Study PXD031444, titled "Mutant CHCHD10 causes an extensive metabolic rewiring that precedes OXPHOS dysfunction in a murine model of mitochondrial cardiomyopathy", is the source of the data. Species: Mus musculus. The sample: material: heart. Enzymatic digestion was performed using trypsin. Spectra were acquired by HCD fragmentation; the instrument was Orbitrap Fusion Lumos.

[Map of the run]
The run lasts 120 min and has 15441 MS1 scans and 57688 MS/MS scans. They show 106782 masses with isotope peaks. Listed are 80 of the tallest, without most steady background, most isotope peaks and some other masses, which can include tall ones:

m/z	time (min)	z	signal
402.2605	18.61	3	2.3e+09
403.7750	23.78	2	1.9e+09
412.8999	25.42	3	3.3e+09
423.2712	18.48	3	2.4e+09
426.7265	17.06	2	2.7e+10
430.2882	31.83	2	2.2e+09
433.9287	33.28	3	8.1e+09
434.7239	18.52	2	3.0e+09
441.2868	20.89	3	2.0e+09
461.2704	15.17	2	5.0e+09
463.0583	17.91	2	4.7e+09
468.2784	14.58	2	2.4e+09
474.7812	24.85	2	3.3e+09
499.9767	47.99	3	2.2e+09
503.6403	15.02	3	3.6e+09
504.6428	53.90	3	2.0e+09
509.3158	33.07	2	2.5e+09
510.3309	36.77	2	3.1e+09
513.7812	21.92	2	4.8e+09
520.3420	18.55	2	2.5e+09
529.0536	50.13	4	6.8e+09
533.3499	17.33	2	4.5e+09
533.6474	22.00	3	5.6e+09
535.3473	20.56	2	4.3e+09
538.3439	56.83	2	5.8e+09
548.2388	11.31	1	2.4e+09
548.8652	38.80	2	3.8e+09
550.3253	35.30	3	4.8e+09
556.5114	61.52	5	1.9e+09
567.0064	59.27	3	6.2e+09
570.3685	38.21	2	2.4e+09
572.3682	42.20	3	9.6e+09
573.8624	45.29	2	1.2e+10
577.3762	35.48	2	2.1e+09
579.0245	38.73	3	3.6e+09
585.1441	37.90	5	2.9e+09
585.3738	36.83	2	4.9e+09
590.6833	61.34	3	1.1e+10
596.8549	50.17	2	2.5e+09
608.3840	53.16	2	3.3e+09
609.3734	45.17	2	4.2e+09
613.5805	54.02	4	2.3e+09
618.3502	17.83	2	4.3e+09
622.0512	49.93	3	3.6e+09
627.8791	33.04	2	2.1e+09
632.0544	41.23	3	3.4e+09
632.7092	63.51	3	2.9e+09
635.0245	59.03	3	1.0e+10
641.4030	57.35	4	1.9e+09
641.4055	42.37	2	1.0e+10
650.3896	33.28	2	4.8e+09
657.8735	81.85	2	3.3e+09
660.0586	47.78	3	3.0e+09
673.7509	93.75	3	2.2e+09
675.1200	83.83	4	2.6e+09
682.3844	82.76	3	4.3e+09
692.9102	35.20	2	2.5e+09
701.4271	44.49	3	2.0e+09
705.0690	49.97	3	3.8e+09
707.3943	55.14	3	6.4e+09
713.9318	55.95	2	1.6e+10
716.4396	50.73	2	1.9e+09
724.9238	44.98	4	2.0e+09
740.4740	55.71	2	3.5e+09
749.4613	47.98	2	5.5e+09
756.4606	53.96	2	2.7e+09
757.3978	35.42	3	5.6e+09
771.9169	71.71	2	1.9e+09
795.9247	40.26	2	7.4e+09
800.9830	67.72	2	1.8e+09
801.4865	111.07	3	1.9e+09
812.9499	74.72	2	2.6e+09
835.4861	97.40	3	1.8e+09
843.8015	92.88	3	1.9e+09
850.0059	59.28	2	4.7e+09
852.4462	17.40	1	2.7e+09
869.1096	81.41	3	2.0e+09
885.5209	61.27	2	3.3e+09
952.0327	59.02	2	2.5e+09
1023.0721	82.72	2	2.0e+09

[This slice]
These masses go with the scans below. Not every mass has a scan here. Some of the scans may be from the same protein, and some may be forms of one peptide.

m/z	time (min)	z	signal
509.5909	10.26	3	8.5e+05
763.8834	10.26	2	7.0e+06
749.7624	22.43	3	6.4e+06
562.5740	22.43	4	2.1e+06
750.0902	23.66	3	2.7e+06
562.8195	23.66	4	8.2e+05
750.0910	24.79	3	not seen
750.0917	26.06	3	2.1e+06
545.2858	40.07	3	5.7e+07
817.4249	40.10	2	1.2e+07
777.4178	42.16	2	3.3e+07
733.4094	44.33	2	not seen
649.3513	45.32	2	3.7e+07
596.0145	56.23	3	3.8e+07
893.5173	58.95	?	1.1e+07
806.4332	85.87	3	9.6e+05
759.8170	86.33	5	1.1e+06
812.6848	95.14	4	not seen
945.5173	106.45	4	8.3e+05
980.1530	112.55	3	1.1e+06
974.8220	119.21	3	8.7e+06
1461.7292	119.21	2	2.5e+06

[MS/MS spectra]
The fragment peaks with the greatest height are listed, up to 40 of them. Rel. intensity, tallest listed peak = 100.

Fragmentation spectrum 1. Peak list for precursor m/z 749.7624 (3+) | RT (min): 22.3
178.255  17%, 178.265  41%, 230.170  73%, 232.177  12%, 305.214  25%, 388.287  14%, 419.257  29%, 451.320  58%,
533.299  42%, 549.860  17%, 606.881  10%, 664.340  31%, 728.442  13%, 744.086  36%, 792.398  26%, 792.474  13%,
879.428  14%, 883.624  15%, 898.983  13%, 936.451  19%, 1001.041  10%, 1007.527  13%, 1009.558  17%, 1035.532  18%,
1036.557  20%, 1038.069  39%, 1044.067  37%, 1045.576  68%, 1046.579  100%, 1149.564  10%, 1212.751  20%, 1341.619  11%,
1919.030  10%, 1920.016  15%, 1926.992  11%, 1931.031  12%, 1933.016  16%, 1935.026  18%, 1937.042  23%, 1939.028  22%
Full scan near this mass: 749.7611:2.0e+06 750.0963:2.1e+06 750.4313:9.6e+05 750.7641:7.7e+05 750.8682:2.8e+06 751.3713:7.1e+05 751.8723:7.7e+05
Matches: {"(tmtpro)-NNMQSGVNNTK(tmtpro)K(tmtpro)": "99%"}
Protein: NADH dehydrogenase [ubiquinone] iron-sulfur protein 4, mitochondrial (Ndufs4, Q9CXZ1)
Ion assignments:
178.255  17% [unassigned], 178.265  41% [unassigned], 230.170  73% [unassigned], 232.177  12% [unassigned], 305.214  25% [cleaved tag], 388.287  14% [unassigned], 419.257  29% [b1], 451.320  58% [y1],
533.299  42% [b2], 549.860  17% [y4 2+], 606.881  10% [y5 2+], 664.340  31% [b3], 728.442  13% [y8 2+], 744.086  36% [precursor-NH3 3+], 792.398  26% [b4], 792.474  13% [y9 2+],
879.428  14% [b5], 883.624  15% [y2], 898.983  13% [b11 2+], 936.451  19% [b6], 1001.041  10% [unassigned], 1007.527  13% [unassigned], 1009.558  17% [unassigned], 1035.532  18% [unassigned],
1036.557  20% [unassigned], 1038.069  39% [unassigned], 1044.067  37% [unassigned], 1045.576  68% [unassigned], 1046.579  100% [unassigned], 1149.564  10% [b8], 1212.751  20% [y5], 1341.619  11% [unassigned],
1919.030  10% [unassigned], 1920.016  15% [unassigned], 1926.992  11% [unassigned], 1931.031  12% [unassigned], 1933.016  16% [unassigned], 1935.026  18% [unassigned], 1937.042  23% [unassigned], 1939.028  22% [unassigned]

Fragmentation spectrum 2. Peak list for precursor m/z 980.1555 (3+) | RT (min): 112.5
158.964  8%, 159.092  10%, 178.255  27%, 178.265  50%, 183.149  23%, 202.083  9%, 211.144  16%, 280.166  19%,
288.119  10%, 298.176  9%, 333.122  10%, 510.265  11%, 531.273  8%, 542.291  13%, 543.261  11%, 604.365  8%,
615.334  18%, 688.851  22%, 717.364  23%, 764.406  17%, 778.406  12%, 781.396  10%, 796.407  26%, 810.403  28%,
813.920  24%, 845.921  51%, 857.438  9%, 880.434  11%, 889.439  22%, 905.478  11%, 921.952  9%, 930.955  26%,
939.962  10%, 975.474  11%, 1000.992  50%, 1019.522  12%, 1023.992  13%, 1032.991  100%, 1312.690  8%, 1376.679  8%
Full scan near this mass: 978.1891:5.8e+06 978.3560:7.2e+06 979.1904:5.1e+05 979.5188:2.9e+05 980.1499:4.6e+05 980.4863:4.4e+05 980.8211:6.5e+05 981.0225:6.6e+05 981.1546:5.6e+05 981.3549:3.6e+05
Matches: {"(tmtpro)-ERWENPLM(ox)GWASTADPLSNMVLT": "98%"}
Protein: NADH dehydrogenase [ubiquinone] iron-sulfur protein 4, mitochondrial (Ndufs4, Q9CXZ1)
Ion assignments:
158.964  8% [unassigned], 159.092  10% [imm W], 178.255  27% [unassigned], 178.265  50% [unassigned], 183.149  23% [int(PL-CO)], 202.083  9% [int(SN)], 211.144  16% [int(PL)], 280.166  19% [int(PLS-H2O)],
288.119  10% [int(TAD)], 298.176  9% [int(PLS)], 333.122  10% [int(SNM)], 510.265  11% [b5 2+], 531.273  8% [unassigned], 542.291  13% [unassigned], 543.261  11% [int(PLSNM)], 604.365  8% [unassigned],
615.334  18% [b7 2+], 688.851  22% [b8 2+], 717.364  23% [b9 2+], 764.406  17% [unassigned], 778.406  12% [unassigned], 781.396  10% [unassigned], 796.407  26% [unassigned], 810.403  28% [b10 2+],
813.920  24% [unassigned], 845.921  51% [b11 2+], 857.438  9% [y8-NH3], 880.434  11% [b12-H2O 2+], 889.439  22% [b12 2+], 905.478  11% [b4], 921.952  9% [unassigned], 930.955  26% [b13-H2O 2+],
939.962  10% [b13 2+], 975.474  11% [b14 2+], 1000.992  50% [unassigned], 1019.522  12% [b5], 1023.992  13% [b15-H2O 2+], 1032.991  100% [b15 2+], 1312.690  8% [b8-CH4SO], 1376.679  8% [unassigned]

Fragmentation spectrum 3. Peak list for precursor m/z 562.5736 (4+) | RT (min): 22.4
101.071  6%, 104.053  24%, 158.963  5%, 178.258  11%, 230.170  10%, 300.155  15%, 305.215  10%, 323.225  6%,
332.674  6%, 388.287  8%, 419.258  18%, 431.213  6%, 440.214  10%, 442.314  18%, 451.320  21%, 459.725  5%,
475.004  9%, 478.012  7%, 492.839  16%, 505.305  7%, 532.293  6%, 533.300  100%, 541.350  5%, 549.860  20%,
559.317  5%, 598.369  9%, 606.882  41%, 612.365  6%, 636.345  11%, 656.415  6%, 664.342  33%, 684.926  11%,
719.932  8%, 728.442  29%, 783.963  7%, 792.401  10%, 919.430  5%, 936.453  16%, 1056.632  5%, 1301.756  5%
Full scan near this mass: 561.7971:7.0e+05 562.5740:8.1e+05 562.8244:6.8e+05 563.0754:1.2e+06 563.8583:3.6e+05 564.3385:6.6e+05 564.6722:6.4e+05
The same neutral mass as scan 1, in a different charge state and at about the same time. The peaks in common include that scan's b2, b3, b4, b6, y1, y4 2+, y5 2+ and y8 2+.
Matches: {"(tmtpro)-NNMQSGVNNTK(tmtpro)K(tmtpro)": "99%"}
Protein: NADH dehydrogenase [ubiquinone] iron-sulfur protein 4, mitochondrial (Ndufs4, Q9CXZ1)
Ion assignments:
101.071  6% [imm Q], 104.053  24% [imm M], 158.963  5% [unassigned], 178.258  11% [unassigned], 230.170  10% [unassigned], 300.155  15% [unassigned], 305.215  10% [cleaved tag], 323.225  6% [unassigned],
332.674  6% [unassigned], 388.287  8% [unassigned], 419.258  18% [b1], 431.213  6% [unassigned], 440.214  10% [unassigned], 442.314  18% [y2 2+], 451.320  21% [y1], 459.725  5% [unassigned],
475.004  9% [unassigned], 478.012  7% [unassigned], 492.839  16% [y3 2+], 505.305  7% [a2], 532.293  6% [unassigned], 533.300  100% [b2], 541.350  5% [y4-NH3 2+], 549.860  20% [y4 2+],
559.317  5% [unassigned], 598.369  9% [y5-NH3 2+], 606.882  41% [y5 2+], 612.365  6% [unassigned], 636.345  11% [a3], 656.415  6% [y6 2+], 664.342  33% [b3], 684.926  11% [y7 2+],
719.932  8% [y8-NH3 2+], 728.442  29% [y8 2+], 783.963  7% [y9-NH3 2+], 792.401  10% [b4], 919.430  5% [b6-NH3], 936.453  16% [b6], 1056.632  5% [unassigned], 1301.756  5% [unassigned]

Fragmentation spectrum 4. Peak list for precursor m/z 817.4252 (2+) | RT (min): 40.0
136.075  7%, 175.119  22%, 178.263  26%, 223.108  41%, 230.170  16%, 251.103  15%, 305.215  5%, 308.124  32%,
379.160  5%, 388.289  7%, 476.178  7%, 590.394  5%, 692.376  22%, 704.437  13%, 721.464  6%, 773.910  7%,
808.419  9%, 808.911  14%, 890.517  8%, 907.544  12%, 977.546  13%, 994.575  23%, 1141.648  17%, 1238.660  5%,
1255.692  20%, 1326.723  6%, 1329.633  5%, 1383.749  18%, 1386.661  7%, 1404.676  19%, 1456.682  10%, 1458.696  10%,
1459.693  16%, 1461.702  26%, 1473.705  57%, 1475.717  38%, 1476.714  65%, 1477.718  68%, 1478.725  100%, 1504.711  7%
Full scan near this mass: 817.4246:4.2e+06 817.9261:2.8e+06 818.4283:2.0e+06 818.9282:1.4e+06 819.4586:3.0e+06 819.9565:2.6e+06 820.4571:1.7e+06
Matches: {"SYGANFSWNK(tmtpro)R": "99%"}
Protein: NADH dehydrogenase [ubiquinone] iron-sulfur protein 4, mitochondrial (Ndufs4, Q9CXZ1)
Ion assignments:
136.075  7% [imm Y], 175.119  22% [y1], 178.263  26% [unassigned], 223.108  41% [a2], 230.170  16% [unassigned], 251.103  15% [b2], 305.215  5% [cleaved tag], 308.124  32% [b3],
379.160  5% [b4], 388.289  7% [unassigned], 476.178  7% [b5-NH3], 590.394  5% [y2-NH3], 692.376  22% [y9 2+], 704.437  13% [y3-NH3], 721.464  6% [y3], 773.910  7% [y10 2+],
808.419  9% [precursor-H2O 2+], 808.911  14% [precursor-NH3 2+], 890.517  8% [y4-NH3], 907.544  12% [y4], 977.546  13% [y5-NH3], 994.575  23% [y5], 1141.648  17% [y6], 1238.660  5% [y7-NH3],
1255.692  20% [y7], 1326.723  6% [y8], 1329.633  5% [unassigned], 1383.749  18% [y9], 1386.661  7% [unassigned], 1404.676  19% [unassigned], 1456.682  10% [unassigned], 1458.696  10% [unassigned],
1459.693  16% [unassigned], 1461.702  26% [unassigned], 1473.705  57% [unassigned], 1475.717  38% [unassigned], 1476.714  65% [unassigned], 1477.718  68% [unassigned], 1478.725  100% [unassigned], 1504.711  7% [unassigned]

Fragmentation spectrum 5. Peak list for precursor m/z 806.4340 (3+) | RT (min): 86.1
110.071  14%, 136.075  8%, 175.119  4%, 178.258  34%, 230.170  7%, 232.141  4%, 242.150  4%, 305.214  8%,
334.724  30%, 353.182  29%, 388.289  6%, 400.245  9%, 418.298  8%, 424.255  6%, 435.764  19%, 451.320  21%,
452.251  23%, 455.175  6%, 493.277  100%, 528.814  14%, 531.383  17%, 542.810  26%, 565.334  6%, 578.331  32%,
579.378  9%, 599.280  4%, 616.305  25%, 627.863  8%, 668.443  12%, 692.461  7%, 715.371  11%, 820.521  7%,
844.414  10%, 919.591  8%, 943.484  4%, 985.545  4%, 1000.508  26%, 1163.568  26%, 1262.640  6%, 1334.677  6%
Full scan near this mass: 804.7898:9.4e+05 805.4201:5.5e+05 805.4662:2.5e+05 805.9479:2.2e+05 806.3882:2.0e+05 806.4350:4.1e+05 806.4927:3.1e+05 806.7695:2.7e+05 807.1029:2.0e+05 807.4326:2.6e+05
Matches: {"(tmtpro)-LLHMADVAVYGVEVPGTEGR": "99%"}
Protein: Long-chain fatty acid transport protein 4 (Slc27a4, Q91VE0)
Ion assignments:
110.071  14% [imm H], 136.075  8% [imm Y], 175.119  4% [y1], 178.258  34% [unassigned], 230.170  7% [unassigned], 232.141  4% [y2], 242.150  4% [unassigned], 305.214  8% [cleaved tag],
334.724  30% [b3 2+], 353.182  29% [unassigned], 388.289  6% [unassigned], 400.245  9% [b4 2+], 418.298  8% [b1], 424.255  6% [unassigned], 435.764  19% [b5 2+], 451.320  21% [unassigned],
452.251  23% [unassigned], 455.175  6% [unassigned], 493.277  100% [b6 2+], 528.814  14% [unassigned], 531.383  17% [b2], 542.810  26% [b7 2+], 565.334  6% [unassigned], 578.331  32% [b8 2+],
579.378  9% [unassigned], 599.280  4% [y6-NH3], 616.305  25% [y6], 627.863  8% [b9 2+], 668.443  12% [b3], 692.461  7% [unassigned], 715.371  11% [y7], 820.521  7% [unassigned],
844.414  10% [y8], 919.591  8% [unassigned], 943.484  4% [y9], 985.545  4% [b6], 1000.508  26% [y10], 1163.568  26% [y11], 1262.640  6% [y12], 1334.677  6% [unassigned]

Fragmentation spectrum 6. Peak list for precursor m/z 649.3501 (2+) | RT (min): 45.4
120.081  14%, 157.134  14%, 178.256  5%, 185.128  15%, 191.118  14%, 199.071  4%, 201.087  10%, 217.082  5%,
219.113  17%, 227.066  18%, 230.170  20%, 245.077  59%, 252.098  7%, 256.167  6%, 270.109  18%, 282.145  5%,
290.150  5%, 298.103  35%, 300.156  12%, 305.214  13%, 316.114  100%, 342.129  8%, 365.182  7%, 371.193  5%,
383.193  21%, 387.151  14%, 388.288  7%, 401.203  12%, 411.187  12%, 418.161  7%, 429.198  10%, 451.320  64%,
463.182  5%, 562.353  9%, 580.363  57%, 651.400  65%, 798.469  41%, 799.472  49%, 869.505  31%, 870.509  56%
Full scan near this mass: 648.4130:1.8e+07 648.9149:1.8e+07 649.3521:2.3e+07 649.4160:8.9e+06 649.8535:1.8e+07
Matches: {"EDAIAFAEK(tmtpro)": "99%"}
Protein: NADH dehydrogenase [ubiquinone] iron-sulfur protein 4, mitochondrial (Ndufs4, Q9CXZ1)
Ion assignments:
120.081  14% [imm F], 157.134  14% [int(AI-CO)], 178.256  5% [unassigned], 185.128  15% [int(AI)], 191.118  14% [int(AF-CO)], 199.071  4% [unassigned], 201.087  10% [int(AE)], 217.082  5% [a2],
219.113  17% [int(AF)], 227.066  18% [b2-H2O], 230.170  20% [unassigned], 245.077  59% [b2], 252.098  7% [unassigned], 256.167  6% [int(AIA)], 270.109  18% [unassigned], 282.145  5% [unassigned],
290.150  5% [int(AFA)], 298.103  35% [b3-H2O], 300.156  12% [int(DAI)], 305.214  13% [cleaved tag], 316.114  100% [b3], 342.129  8% [unassigned], 365.182  7% [unassigned], 371.193  5% [int(DAIA)],
383.193  21% [unassigned], 387.151  14% [unassigned], 388.288  7% [unassigned], 401.203  12% [a4], 411.187  12% [b4-H2O], 418.161  7% [unassigned], 429.198  10% [b4], 451.320  64% [y1],
463.182  5% [unassigned], 562.353  9% [y2-H2O], 580.363  57% [y2], 651.400  65% [y3], 798.469  41% [y4], 799.472  49% [unassigned], 869.505  31% [y5], 870.509  56% [unassigned]

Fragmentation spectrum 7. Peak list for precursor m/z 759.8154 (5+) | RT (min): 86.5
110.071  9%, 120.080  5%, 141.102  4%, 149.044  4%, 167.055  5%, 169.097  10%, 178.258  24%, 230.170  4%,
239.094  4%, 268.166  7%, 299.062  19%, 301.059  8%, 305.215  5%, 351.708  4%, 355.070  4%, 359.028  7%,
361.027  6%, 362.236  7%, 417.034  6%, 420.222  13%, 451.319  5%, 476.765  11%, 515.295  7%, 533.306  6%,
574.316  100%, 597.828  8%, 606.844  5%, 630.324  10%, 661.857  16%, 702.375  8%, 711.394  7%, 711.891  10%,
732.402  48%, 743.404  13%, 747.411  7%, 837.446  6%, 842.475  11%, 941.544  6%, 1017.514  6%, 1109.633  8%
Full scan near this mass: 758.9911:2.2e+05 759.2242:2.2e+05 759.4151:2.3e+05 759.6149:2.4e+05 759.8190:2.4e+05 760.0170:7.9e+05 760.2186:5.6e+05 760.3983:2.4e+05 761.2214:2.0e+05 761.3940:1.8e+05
Matches: {"(tmtpro)-AYYHLLEQVAPK(tmtpro)GDEEGIPAVVIDM(ox)SGLR": "90%"}
Protein: Plastin-2 (Lcp1, Q61233)
Ion assignments:
110.071  9% [imm H], 120.080  5% [unassigned], 141.102  4% [unassigned], 149.044  4% [unassigned], 167.055  5% [unassigned], 169.097  10% [unassigned], 178.258  24% [unassigned], 230.170  4% [unassigned],
239.094  4% [unassigned], 268.166  7% [unassigned], 299.062  19% [unassigned], 301.059  8% [unassigned], 305.215  5% [cleaved tag], 351.708  4% [unassigned], 355.070  4% [unassigned], 359.028  7% [unassigned],
361.027  6% [unassigned], 362.236  7% [unassigned], 417.034  6% [unassigned], 420.222  13% [b4 2+], 451.319  5% [unassigned], 476.765  11% [b5 2+], 515.295  7% [y5-CH4SO], 533.306  6% [b6 2+],
574.316  100% [unassigned], 597.828  8% [b7 2+], 606.844  5% [unassigned], 630.324  10% [y6-CH4SO], 661.857  16% [b8 2+], 702.375  8% [b3], 711.394  7% [b9 2+], 711.891  10% [b9 2+ M+1],
732.402  48% [unassigned], 743.404  13% [y7-CH4SO], 747.411  7% [unassigned], 837.446  6% [unassigned], 842.475  11% [y8-CH4SO], 941.544  6% [y9-CH4SO], 1017.514  6% [unassigned], 1109.633  8% [y11-CH4SO]

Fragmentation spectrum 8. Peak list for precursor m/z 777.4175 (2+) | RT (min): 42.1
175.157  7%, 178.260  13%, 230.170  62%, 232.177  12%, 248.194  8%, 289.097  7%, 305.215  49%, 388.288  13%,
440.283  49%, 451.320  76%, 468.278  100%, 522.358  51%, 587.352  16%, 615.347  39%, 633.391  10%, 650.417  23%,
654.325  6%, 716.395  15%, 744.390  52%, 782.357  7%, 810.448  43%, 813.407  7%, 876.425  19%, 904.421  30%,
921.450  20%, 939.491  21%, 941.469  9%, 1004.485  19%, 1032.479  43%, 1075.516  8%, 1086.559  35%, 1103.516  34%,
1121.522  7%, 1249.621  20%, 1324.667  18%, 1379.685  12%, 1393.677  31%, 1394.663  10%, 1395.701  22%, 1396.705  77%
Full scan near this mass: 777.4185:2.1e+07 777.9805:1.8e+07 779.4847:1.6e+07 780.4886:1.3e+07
Matches: {"(tmtpro)-YFEC(cam)QAK(tmtpro)": "99%"}
Protein: Tubulin-folding cofactor B (Tbcb, Q9D1E6)
Ion assignments:
175.157  7% [unassigned], 178.260  13% [unassigned], 230.170  62% [unassigned], 232.177  12% [unassigned], 248.194  8% [unassigned], 289.097  7% [int(C(cam)Q)], 305.215  49% [cleaved tag], 388.288  13% [unassigned],
440.283  49% [a1], 451.320  76% [y1], 468.278  100% [b1], 522.358  51% [y2], 587.352  16% [a2], 615.347  39% [b2], 633.391  10% [y3-NH3], 650.417  23% [y3],
654.325  6% [unassigned], 716.395  15% [a3], 744.390  52% [b3], 782.357  7% [unassigned], 810.448  43% [y4], 813.407  7% [unassigned], 876.425  19% [a4], 904.421  30% [b4],
921.450  20% [unassigned], 939.491  21% [y5], 941.469  9% [unassigned], 1004.485  19% [a5], 1032.479  43% [b5], 1075.516  8% [a6], 1086.559  35% [y6], 1103.516  34% [b6],
1121.522  7% [unassigned], 1249.621  20% [unassigned], 1324.667  18% [unassigned], 1379.685  12% [unassigned], 1393.677  31% [unassigned], 1394.663  10% [unassigned], 1395.701  22% [unassigned], 1396.705  77% [unassigned]

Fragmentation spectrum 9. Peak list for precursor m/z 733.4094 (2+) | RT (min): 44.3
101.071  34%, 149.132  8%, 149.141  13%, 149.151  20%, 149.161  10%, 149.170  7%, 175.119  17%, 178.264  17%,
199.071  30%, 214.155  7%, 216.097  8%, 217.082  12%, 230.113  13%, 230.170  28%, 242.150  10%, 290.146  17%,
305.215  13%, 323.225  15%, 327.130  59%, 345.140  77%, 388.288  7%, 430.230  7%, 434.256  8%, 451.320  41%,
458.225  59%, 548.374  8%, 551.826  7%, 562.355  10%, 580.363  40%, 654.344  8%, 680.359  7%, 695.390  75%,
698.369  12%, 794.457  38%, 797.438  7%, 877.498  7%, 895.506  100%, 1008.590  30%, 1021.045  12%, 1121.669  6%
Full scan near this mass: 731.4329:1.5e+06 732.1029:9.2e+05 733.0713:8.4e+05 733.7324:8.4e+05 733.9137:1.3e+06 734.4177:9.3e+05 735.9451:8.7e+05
Matches: {"DTQLITVDEK(tmtpro)": "99%"}
Protein: NADH dehydrogenase [ubiquinone] iron-sulfur protein 4, mitochondrial (Ndufs4, Q9CXZ1)
Ion assignments:
101.071  34% [imm Q], 149.132  8% [unassigned], 149.141  13% [unassigned], 149.151  20% [unassigned], 149.161  10% [unassigned], 149.170  7% [unassigned], 175.119  17% [unassigned], 178.264  17% [unassigned],
199.071  30% [b2-H2O], 214.155  7% [int(QL-CO)], 216.097  8% [unassigned], 217.082  12% [b2], 230.113  13% [int(TQ)], 230.170  28% [unassigned], 242.150  10% [int(QL)], 290.146  17% [unassigned],
305.215  13% [cleaved tag], 323.225  15% [unassigned], 327.130  59% [b3-H2O], 345.140  77% [b3], 388.288  7% [unassigned], 430.230  7% [a4], 434.256  8% [unassigned], 451.320  41% [y1],
458.225  59% [b4], 548.374  8% [unassigned], 551.826  7% [unassigned], 562.355  10% [y2-H2O], 580.363  40% [y2], 654.344  8% [b6-H2O], 680.359  7% [unassigned], 695.390  75% [y3],
698.369  12% [unassigned], 794.457  38% [y4], 797.438  7% [unassigned], 877.498  7% [y5-H2O], 895.506  100% [y5], 1008.590  30% [y6], 1021.045  12% [unassigned], 1121.669  6% [y7]

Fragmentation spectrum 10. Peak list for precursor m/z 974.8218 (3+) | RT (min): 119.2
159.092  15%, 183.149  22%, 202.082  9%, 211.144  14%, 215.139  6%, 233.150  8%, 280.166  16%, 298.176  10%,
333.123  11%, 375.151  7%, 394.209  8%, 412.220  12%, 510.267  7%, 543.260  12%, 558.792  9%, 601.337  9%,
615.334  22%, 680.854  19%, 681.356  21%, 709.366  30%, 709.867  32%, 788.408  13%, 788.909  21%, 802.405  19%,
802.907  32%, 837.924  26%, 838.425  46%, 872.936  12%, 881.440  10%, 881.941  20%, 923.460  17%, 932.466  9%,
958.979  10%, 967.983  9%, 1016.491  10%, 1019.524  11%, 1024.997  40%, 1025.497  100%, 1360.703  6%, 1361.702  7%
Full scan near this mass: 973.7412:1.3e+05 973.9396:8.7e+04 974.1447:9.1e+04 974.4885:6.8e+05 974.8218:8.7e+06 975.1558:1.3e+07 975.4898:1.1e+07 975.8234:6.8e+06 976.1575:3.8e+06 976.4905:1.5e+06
Against scan 2, this peptide measures about 16.00 Da lighter. The peaks in common include scan 2's b5, b5 2+ and b7 2+. Shifted by that mass, divided by the ion's charge: scan 2's b8 2+ to 680.854, b9 2+ to 709.366, b10 2+ to 802.405, b11 2+ to 837.924, b12 2+ to 881.440.
Matches: {"(tmtpro)-ERWENPLMGWASTADPLSNMVLT": "90%"}
Protein: NADH dehydrogenase [ubiquinone] iron-sulfur protein 4, mitochondrial (Ndufs4, Q9CXZ1)
Ion assignments:
159.092  15% [imm W], 183.149  22% [unassigned], 202.082  9% [unassigned], 211.144  14% [unassigned], 215.139  6% [y2-H2O], 233.150  8% [y2], 280.166  16% [int(PLS-H2O)], 298.176  10% [int(PLS)],
333.123  11% [int(SNM)], 375.151  7% [int(MGW)], 394.209  8% [unassigned], 412.220  12% [int(PLSN)], 510.267  7% [b5 2+], 543.260  12% [int(PLSNM)], 558.792  9% [b6 2+], 601.337  9% [unassigned],
615.334  22% [b7 2+], 680.854  19% [b8 2+], 681.356  21% [b8 2+ M+1], 709.366  30% [b9 2+], 709.867  32% [b9 2+ M+1], 788.408  13% [unassigned], 788.909  21% [unassigned], 802.405  19% [b10 2+],
802.907  32% [b10 2+ M+1], 837.924  26% [b11 2+], 838.425  46% [b11 2+ M+1], 872.936  12% [unassigned], 881.440  10% [b12 2+], 881.941  20% [b12 2+ M+1], 923.460  17% [unassigned], 932.466  9% [unassigned],
958.979  10% [unassigned], 967.983  9% [unassigned], 1016.491  10% [b15-NH3 2+], 1019.524  11% [b5], 1024.997  40% [b15 2+], 1025.497  100% [unassigned], 1360.703  6% [b8], 1361.702  7% [b8 M+1]

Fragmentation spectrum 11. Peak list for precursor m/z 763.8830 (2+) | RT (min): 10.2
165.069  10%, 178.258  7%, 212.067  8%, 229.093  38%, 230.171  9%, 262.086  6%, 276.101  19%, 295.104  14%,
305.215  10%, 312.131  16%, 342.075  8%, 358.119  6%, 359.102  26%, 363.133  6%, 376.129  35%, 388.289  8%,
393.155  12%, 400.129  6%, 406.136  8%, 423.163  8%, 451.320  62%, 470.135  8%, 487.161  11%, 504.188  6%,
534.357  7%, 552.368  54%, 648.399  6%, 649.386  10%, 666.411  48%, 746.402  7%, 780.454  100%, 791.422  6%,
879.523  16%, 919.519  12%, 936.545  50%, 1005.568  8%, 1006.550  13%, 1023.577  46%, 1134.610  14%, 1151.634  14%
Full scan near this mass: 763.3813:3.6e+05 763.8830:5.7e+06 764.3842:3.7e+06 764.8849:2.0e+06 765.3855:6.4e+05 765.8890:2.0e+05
Matches: {"NNM(ox)QSGVNNTK(tmtpro)": "99%"}
Protein: NADH dehydrogenase [ubiquinone] iron-sulfur protein 4, mitochondrial (Ndufs4, Q9CXZ1)
Ion assignments:
165.069  10% [unassigned], 178.258  7% [unassigned], 212.067  8% [b2-NH3], 229.093  38% [b2], 230.171  9% [unassigned], 262.086  6% [int(NM(ox))], 276.101  19% [int(M(ox)Q)], 295.104  14% [unassigned],
305.215  10% [cleaved tag], 312.131  16% [b3-CH4SO], 342.075  8% [unassigned], 358.119  6% [b3-H2O], 359.102  26% [b3-NH3], 363.133  6% [int(M(ox)QS)], 376.129  35% [b3], 388.289  8% [unassigned],
393.155  12% [unassigned], 400.129  6% [unassigned], 406.136  8% [unassigned], 423.163  8% [unassigned], 451.320  62% [y1], 470.135  8% [unassigned], 487.161  11% [b4-NH3], 504.188  6% [b4],
534.357  7% [y2-H2O], 552.368  54% [y2], 648.399  6% [y3-H2O], 649.386  10% [y3-NH3], 666.411  48% [y3], 746.402  7% [unassigned], 780.454  100% [y4], 791.422  6% [unassigned],
879.523  16% [y5], 919.519  12% [y6-NH3], 936.545  50% [y6], 1005.568  8% [y7-H2O], 1006.550  13% [y7-NH3], 1023.577  46% [y7], 1134.610  14% [y8-NH3], 1151.634  14% [y8]

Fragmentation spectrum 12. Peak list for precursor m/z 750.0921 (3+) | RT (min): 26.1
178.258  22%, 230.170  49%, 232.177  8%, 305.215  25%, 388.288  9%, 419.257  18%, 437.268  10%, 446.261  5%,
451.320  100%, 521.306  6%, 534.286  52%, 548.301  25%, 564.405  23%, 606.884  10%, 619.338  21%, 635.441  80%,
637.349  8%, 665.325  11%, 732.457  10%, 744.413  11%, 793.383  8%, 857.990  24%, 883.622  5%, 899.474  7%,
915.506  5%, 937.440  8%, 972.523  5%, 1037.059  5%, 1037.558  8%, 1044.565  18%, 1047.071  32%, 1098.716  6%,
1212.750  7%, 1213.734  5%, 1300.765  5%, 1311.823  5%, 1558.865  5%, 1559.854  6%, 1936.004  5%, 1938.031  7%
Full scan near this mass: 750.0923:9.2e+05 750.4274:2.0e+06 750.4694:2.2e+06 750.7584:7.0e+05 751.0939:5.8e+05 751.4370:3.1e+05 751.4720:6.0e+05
Against scan 1, the neutral mass is about 0.99 Da heavier. The peaks in common include scan 1's b1, y1, y2, y5 and y5 2+. Moved by the same mass, divided by the ion's charge: that scan's b2 to 534.286, b3 to 665.325, b4 to 793.383, b6 to 937.440, b11 2+ to 899.474.
Matches: {"(tmtpro)-NN(deam)MQSGVNNTK(tmtpro)K(tmtpro)": "99%"}
Protein: NADH dehydrogenase [ubiquinone] iron-sulfur protein 4, mitochondrial (Ndufs4, Q9CXZ1)
Ion assignments:
178.258  22% [unassigned], 230.170  49% [unassigned], 232.177  8% [unassigned], 305.215  25% [cleaved tag], 388.288  9% [unassigned], 419.257  18% [b1], 437.268  10% [unassigned], 446.261  5% [unassigned],
451.320  100% [y1], 521.306  6% [unassigned], 534.286  52% [b2], 548.301  25% [unassigned], 564.405  23% [unassigned], 606.884  10% [y5 2+], 619.338  21% [unassigned], 635.441  80% [unassigned],
637.349  8% [unassigned], 665.325  11% [b3], 732.457  10% [unassigned], 744.413  11% [precursor-NH3 3+], 793.383  8% [b4], 857.990  24% [y10 2+], 883.622  5% [y2], 899.474  7% [b11 2+],
915.506  5% [y11 2+], 937.440  8% [b6], 972.523  5% [unassigned], 1037.059  5% [unassigned], 1037.558  8% [unassigned], 1044.565  18% [unassigned], 1047.071  32% [unassigned], 1098.716  6% [y4],
1212.750  7% [y5], 1213.734  5% [unassigned], 1300.765  5% [unassigned], 1311.823  5% [y6], 1558.865  5% [unassigned], 1559.854  6% [unassigned], 1936.004  5% [unassigned], 1938.031  7% [unassigned]

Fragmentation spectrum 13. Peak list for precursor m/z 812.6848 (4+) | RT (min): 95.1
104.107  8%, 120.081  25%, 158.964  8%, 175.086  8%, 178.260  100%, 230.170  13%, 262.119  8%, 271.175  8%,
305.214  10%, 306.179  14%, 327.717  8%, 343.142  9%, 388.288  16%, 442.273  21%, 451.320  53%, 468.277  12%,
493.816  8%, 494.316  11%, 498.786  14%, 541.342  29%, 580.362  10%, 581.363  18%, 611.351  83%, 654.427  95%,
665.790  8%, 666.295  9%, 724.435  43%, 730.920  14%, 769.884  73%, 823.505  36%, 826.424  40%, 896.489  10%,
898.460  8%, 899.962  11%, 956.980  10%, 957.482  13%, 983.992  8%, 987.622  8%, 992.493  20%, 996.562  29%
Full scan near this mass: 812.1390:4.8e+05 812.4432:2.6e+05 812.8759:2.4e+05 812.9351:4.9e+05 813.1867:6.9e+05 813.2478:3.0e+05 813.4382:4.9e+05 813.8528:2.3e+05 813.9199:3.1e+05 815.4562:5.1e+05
Matches: {"(tmtpro)-HVIPMNPNTDDLFNAVGDGIVLC(cam)K(tmtpro)": "99%"}
Protein: Plastin-2 (Lcp1, Q61233)
Ion assignments:
104.107  8% [unassigned], 120.081  25% [imm F], 158.964  8% [unassigned], 175.086  8% [unassigned], 178.260  100% [unassigned], 230.170  13% [unassigned], 262.119  8% [int(FN)], 271.175  8% [b2 2+],
305.214  10% [cleaved tag], 306.179  14% [y2 2+], 327.717  8% [b3 2+], 343.142  9% [int(PMN)], 388.288  16% [unassigned], 442.273  21% [b1], 451.320  53% [y1], 468.277  12% [unassigned],
493.816  8% [unassigned], 494.316  11% [unassigned], 498.786  14% [b6 2+], 541.342  29% [b2], 580.362  10% [unassigned], 581.363  18% [unassigned], 611.351  83% [y2], 654.427  95% [b3],
665.790  8% [unassigned], 666.295  9% [unassigned], 724.435  43% [y3], 730.920  14% [unassigned], 769.884  73% [b11 2+], 823.505  36% [y4], 826.424  40% [b12 2+], 896.489  10% [unassigned],
898.460  8% [unassigned], 899.962  11% [b13 2+], 956.980  10% [b14 2+], 957.482  13% [b14 2+ M+1], 983.992  8% [b15-NH3 2+], 987.622  8% [unassigned], 992.493  20% [b15 2+], 996.562  29% [b6]

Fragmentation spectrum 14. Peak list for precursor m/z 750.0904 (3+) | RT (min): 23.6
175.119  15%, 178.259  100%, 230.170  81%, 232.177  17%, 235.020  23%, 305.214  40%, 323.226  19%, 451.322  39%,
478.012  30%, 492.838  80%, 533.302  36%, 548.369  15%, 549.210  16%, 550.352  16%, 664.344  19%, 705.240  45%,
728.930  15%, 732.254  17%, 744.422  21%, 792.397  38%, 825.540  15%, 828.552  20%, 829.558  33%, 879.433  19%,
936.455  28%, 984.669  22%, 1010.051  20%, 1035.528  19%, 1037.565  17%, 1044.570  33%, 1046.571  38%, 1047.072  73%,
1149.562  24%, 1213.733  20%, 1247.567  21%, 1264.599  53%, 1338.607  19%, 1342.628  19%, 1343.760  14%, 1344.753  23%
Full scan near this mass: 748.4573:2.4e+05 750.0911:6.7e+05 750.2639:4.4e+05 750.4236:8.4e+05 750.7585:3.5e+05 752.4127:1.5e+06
Compared with scan 1, this peptide measures about 0.98 Da heavier. The peaks in common include scan 1's b2, b3, b4, b5, b6, b8 and y1. Shifted by that mass, divided by the ion's charge: that scan's y4 2+ to 550.352, y5 to 1213.733, y8 2+ to 728.930.
Matches: {"(tmtpro)-NNMQSGVNN(deam)TK(tmtpro)K(tmtpro)": "98%"}
Protein: NADH dehydrogenase [ubiquinone] iron-sulfur protein 4, mitochondrial (Ndufs4, Q9CXZ1)
Ion assignments:
175.119  15% [unassigned], 178.259  100% [unassigned], 230.170  81% [unassigned], 232.177  17% [unassigned], 235.020  23% [unassigned], 305.214  40% [cleaved tag], 323.226  19% [unassigned], 451.322  39% [y1],
478.012  30% [unassigned], 492.838  80% [y3 2+], 533.302  36% [b2], 548.369  15% [unassigned], 549.210  16% [unassigned], 550.352  16% [y4 2+], 664.344  19% [b3], 705.240  45% [unassigned],
728.930  15% [y8 2+], 732.254  17% [unassigned], 744.422  21% [precursor-NH3 3+], 792.397  38% [b4], 825.540  15% [unassigned], 828.552  20% [unassigned], 829.558  33% [unassigned], 879.433  19% [b5],
936.455  28% [b6], 984.669  22% [y3], 1010.051  20% [unassigned], 1035.528  19% [b7], 1037.565  17% [unassigned], 1044.570  33% [unassigned], 1046.571  38% [unassigned], 1047.072  73% [unassigned],
1149.562  24% [b8], 1213.733  20% [y5], 1247.567  21% [b9-NH3], 1264.599  53% [b9], 1338.607  19% [unassigned], 1342.628  19% [unassigned], 1343.760  14% [unassigned], 1344.753  23% [unassigned]

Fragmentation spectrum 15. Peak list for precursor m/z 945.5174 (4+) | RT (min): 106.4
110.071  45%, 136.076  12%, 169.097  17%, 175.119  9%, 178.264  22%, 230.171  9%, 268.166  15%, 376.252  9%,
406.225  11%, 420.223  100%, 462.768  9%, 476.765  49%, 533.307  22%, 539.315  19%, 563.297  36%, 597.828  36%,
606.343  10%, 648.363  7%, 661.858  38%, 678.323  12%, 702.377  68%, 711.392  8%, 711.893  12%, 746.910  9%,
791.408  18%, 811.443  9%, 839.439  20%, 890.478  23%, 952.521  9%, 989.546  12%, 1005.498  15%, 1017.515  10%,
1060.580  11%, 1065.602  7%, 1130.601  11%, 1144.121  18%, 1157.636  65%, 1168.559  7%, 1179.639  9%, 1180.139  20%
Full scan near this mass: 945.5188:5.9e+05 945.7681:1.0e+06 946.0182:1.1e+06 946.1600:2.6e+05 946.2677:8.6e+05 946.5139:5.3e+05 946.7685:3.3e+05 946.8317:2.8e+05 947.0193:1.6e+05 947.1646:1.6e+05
Against scan 7, the neutral mass is about 16.00 Da lighter. The peaks in common include scan 7's b3, b4 2+, b5 2+, b6 2+, b7 2+, b8 2+ and b9 2+.
Matches: {"(tmtpro)-AYYHLLEQVAPK(tmtpro)GDEEGIPAVVIDMSGLR": "99%"}
Protein: Plastin-2 (Lcp1, Q61233)
Ion assignments:
110.071  45% [imm H], 136.076  12% [imm Y], 169.097  17% [int(AP)], 175.119  9% [y1], 178.264  22% [unassigned], 230.171  9% [unassigned], 268.166  15% [int(VAP)], 376.252  9% [b1],
406.225  11% [unassigned], 420.223  100% [b4 2+], 462.768  9% [unassigned], 476.765  49% [b5 2+], 533.307  22% [b6 2+], 539.315  19% [b2], 563.297  36% [y5], 597.828  36% [b7 2+],
606.343  10% [unassigned], 648.363  7% [unassigned], 661.858  38% [b8 2+], 678.323  12% [y6], 702.377  68% [b3], 711.392  8% [b9 2+], 711.893  12% [b9 2+ M+1], 746.910  9% [b10 2+],
791.408  18% [y7], 811.443  9% [a4], 839.439  20% [b4], 890.478  23% [y8], 952.521  9% [b5], 989.546  12% [y9], 1005.498  15% [unassigned], 1017.515  10% [unassigned],
1060.580  11% [y10], 1065.602  7% [b6], 1130.601  11% [unassigned], 1144.121  18% [y19 2+], 1157.636  65% [y11], 1168.559  7% [unassigned], 1179.639  9% [y20 2+], 1180.139  20% [y20 2+ M+1]

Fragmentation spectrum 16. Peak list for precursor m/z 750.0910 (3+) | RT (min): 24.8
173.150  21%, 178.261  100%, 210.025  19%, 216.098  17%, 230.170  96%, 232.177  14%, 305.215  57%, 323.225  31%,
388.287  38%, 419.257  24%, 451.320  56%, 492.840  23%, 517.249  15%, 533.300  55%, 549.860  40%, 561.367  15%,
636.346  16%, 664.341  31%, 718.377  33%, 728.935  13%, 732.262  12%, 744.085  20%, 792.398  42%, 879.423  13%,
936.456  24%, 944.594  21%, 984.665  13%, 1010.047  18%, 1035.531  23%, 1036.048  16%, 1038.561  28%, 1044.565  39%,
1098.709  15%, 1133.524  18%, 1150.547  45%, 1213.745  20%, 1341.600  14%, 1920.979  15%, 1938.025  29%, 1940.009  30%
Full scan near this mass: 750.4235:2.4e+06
Same precursor as scan 14. A modification may sit on another residue here, which would move the fragments between the two sites. Shared peaks include that scan's b3, b4, b6, y1, y3, y3 2+, y5 and y8 2+.
Matches: {"(tmtpro)-NNMQSGVN(deam)NTK(tmtpro)K(tmtpro)": "99%"}
Protein: NADH dehydrogenase [ubiquinone] iron-sulfur protein 4, mitochondrial (Ndufs4, Q9CXZ1)
Ion assignments:
173.150  21% [unassigned], 178.261  100% [unassigned], 210.025  19% [unassigned], 216.098  17% [int(QS)], 230.170  96% [unassigned], 232.177  14% [unassigned], 305.215  57% [cleaved tag], 323.225  31% [unassigned],
388.287  38% [unassigned], 419.257  24% [b1], 451.320  56% [y1], 492.840  23% [y3 2+], 517.249  15% [unassigned], 533.300  55% [b2], 549.860  40% [y4 2+], 561.367  15% [unassigned],
636.346  16% [a3], 664.341  31% [b3], 718.377  33% [unassigned], 728.935  13% [y8 2+], 732.262  12% [unassigned], 744.085  20% [precursor-H2O 3+], 792.398  42% [b4], 879.423  13% [unassigned],
936.456  24% [b6], 944.594  21% [unassigned], 984.665  13% [y3], 1010.047  18% [unassigned], 1035.531  23% [unassigned], 1036.048  16% [unassigned], 1038.561  28% [unassigned], 1044.565  39% [unassigned],
1098.709  15% [y4], 1133.524  18% [b8-NH3], 1150.547  45% [b8], 1213.745  20% [y5], 1341.600  14% [unassigned], 1920.979  15% [unassigned], 1938.025  29% [unassigned], 1940.009  30% [unassigned]

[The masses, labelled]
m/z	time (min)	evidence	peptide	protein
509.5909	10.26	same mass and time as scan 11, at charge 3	NNM(ox)QSGVNNTK(tmtpro)	Ndufs4
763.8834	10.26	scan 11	NNM(ox)QSGVNNTK(tmtpro)	Ndufs4
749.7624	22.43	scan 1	(tmtpro)-NNMQSGVNNTK(tmtpro)K(tmtpro)	Ndufs4
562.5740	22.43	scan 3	(tmtpro)-NNMQSGVNNTK(tmtpro)K(tmtpro)	Ndufs4
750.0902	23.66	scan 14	(tmtpro)-NNMQSGVNN(deam)TK(tmtpro)K(tmtpro)	Ndufs4
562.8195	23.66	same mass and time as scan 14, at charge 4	(tmtpro)-NNMQSGVNN(deam)TK(tmtpro)K(tmtpro)	Ndufs4
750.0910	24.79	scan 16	(tmtpro)-NNMQSGVN(deam)NTK(tmtpro)K(tmtpro)	Ndufs4
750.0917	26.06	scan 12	(tmtpro)-NN(deam)MQSGVNNTK(tmtpro)K(tmtpro)	Ndufs4
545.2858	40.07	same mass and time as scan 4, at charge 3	SYGANFSWNK(tmtpro)R	Ndufs4
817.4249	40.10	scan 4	SYGANFSWNK(tmtpro)R	Ndufs4
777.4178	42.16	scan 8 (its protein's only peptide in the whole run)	(tmtpro)-YFEC(cam)QAK(tmtpro)	Tbcb (rests on one peptide)
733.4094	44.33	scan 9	DTQLITVDEK(tmtpro)	Ndufs4
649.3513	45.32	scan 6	EDAIAFAEK(tmtpro)	Ndufs4
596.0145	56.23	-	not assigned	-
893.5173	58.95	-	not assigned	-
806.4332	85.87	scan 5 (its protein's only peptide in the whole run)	(tmtpro)-LLHMADVAVYGVEVPGTEGR	Slc27a4 (rests on one peptide)
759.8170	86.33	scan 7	(tmtpro)-AYYHLLEQVAPK(tmtpro)GDEEGIPAVVIDM(ox)SGLR	Lcp1
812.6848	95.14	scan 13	(tmtpro)-HVIPMNPNTDDLFNAVGDGIVLC(cam)K(tmtpro)	Lcp1
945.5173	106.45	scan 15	(tmtpro)-AYYHLLEQVAPK(tmtpro)GDEEGIPAVVIDMSGLR	Lcp1
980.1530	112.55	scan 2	(tmtpro)-ERWENPLM(ox)GWASTADPLSNMVLT	Ndufs4
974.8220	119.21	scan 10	(tmtpro)-ERWENPLMGWASTADPLSNMVLT	Ndufs4
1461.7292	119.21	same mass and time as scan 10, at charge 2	(tmtpro)-ERWENPLMGWASTADPLSNMVLT	Ndufs4

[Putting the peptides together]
- Scans 1, 2, 3, 4, 6, 9, 10, 11, 12, 14 and 16: 6 peptides of NADH dehydrogenase [ubiquinone] iron-sulfur protein 4, mitochondrial (Ndufs4, Q9CXZ1). These scans cover residues 49-58, 85-96, 105-127, 132-140 and 159-169 of its 175 residues.
- Scans 7, 13 and 15: 2 peptides of Plastin-2 (Lcp1, Q61233). These scans cover residues 142-165 and 298-326 of its 627 residues.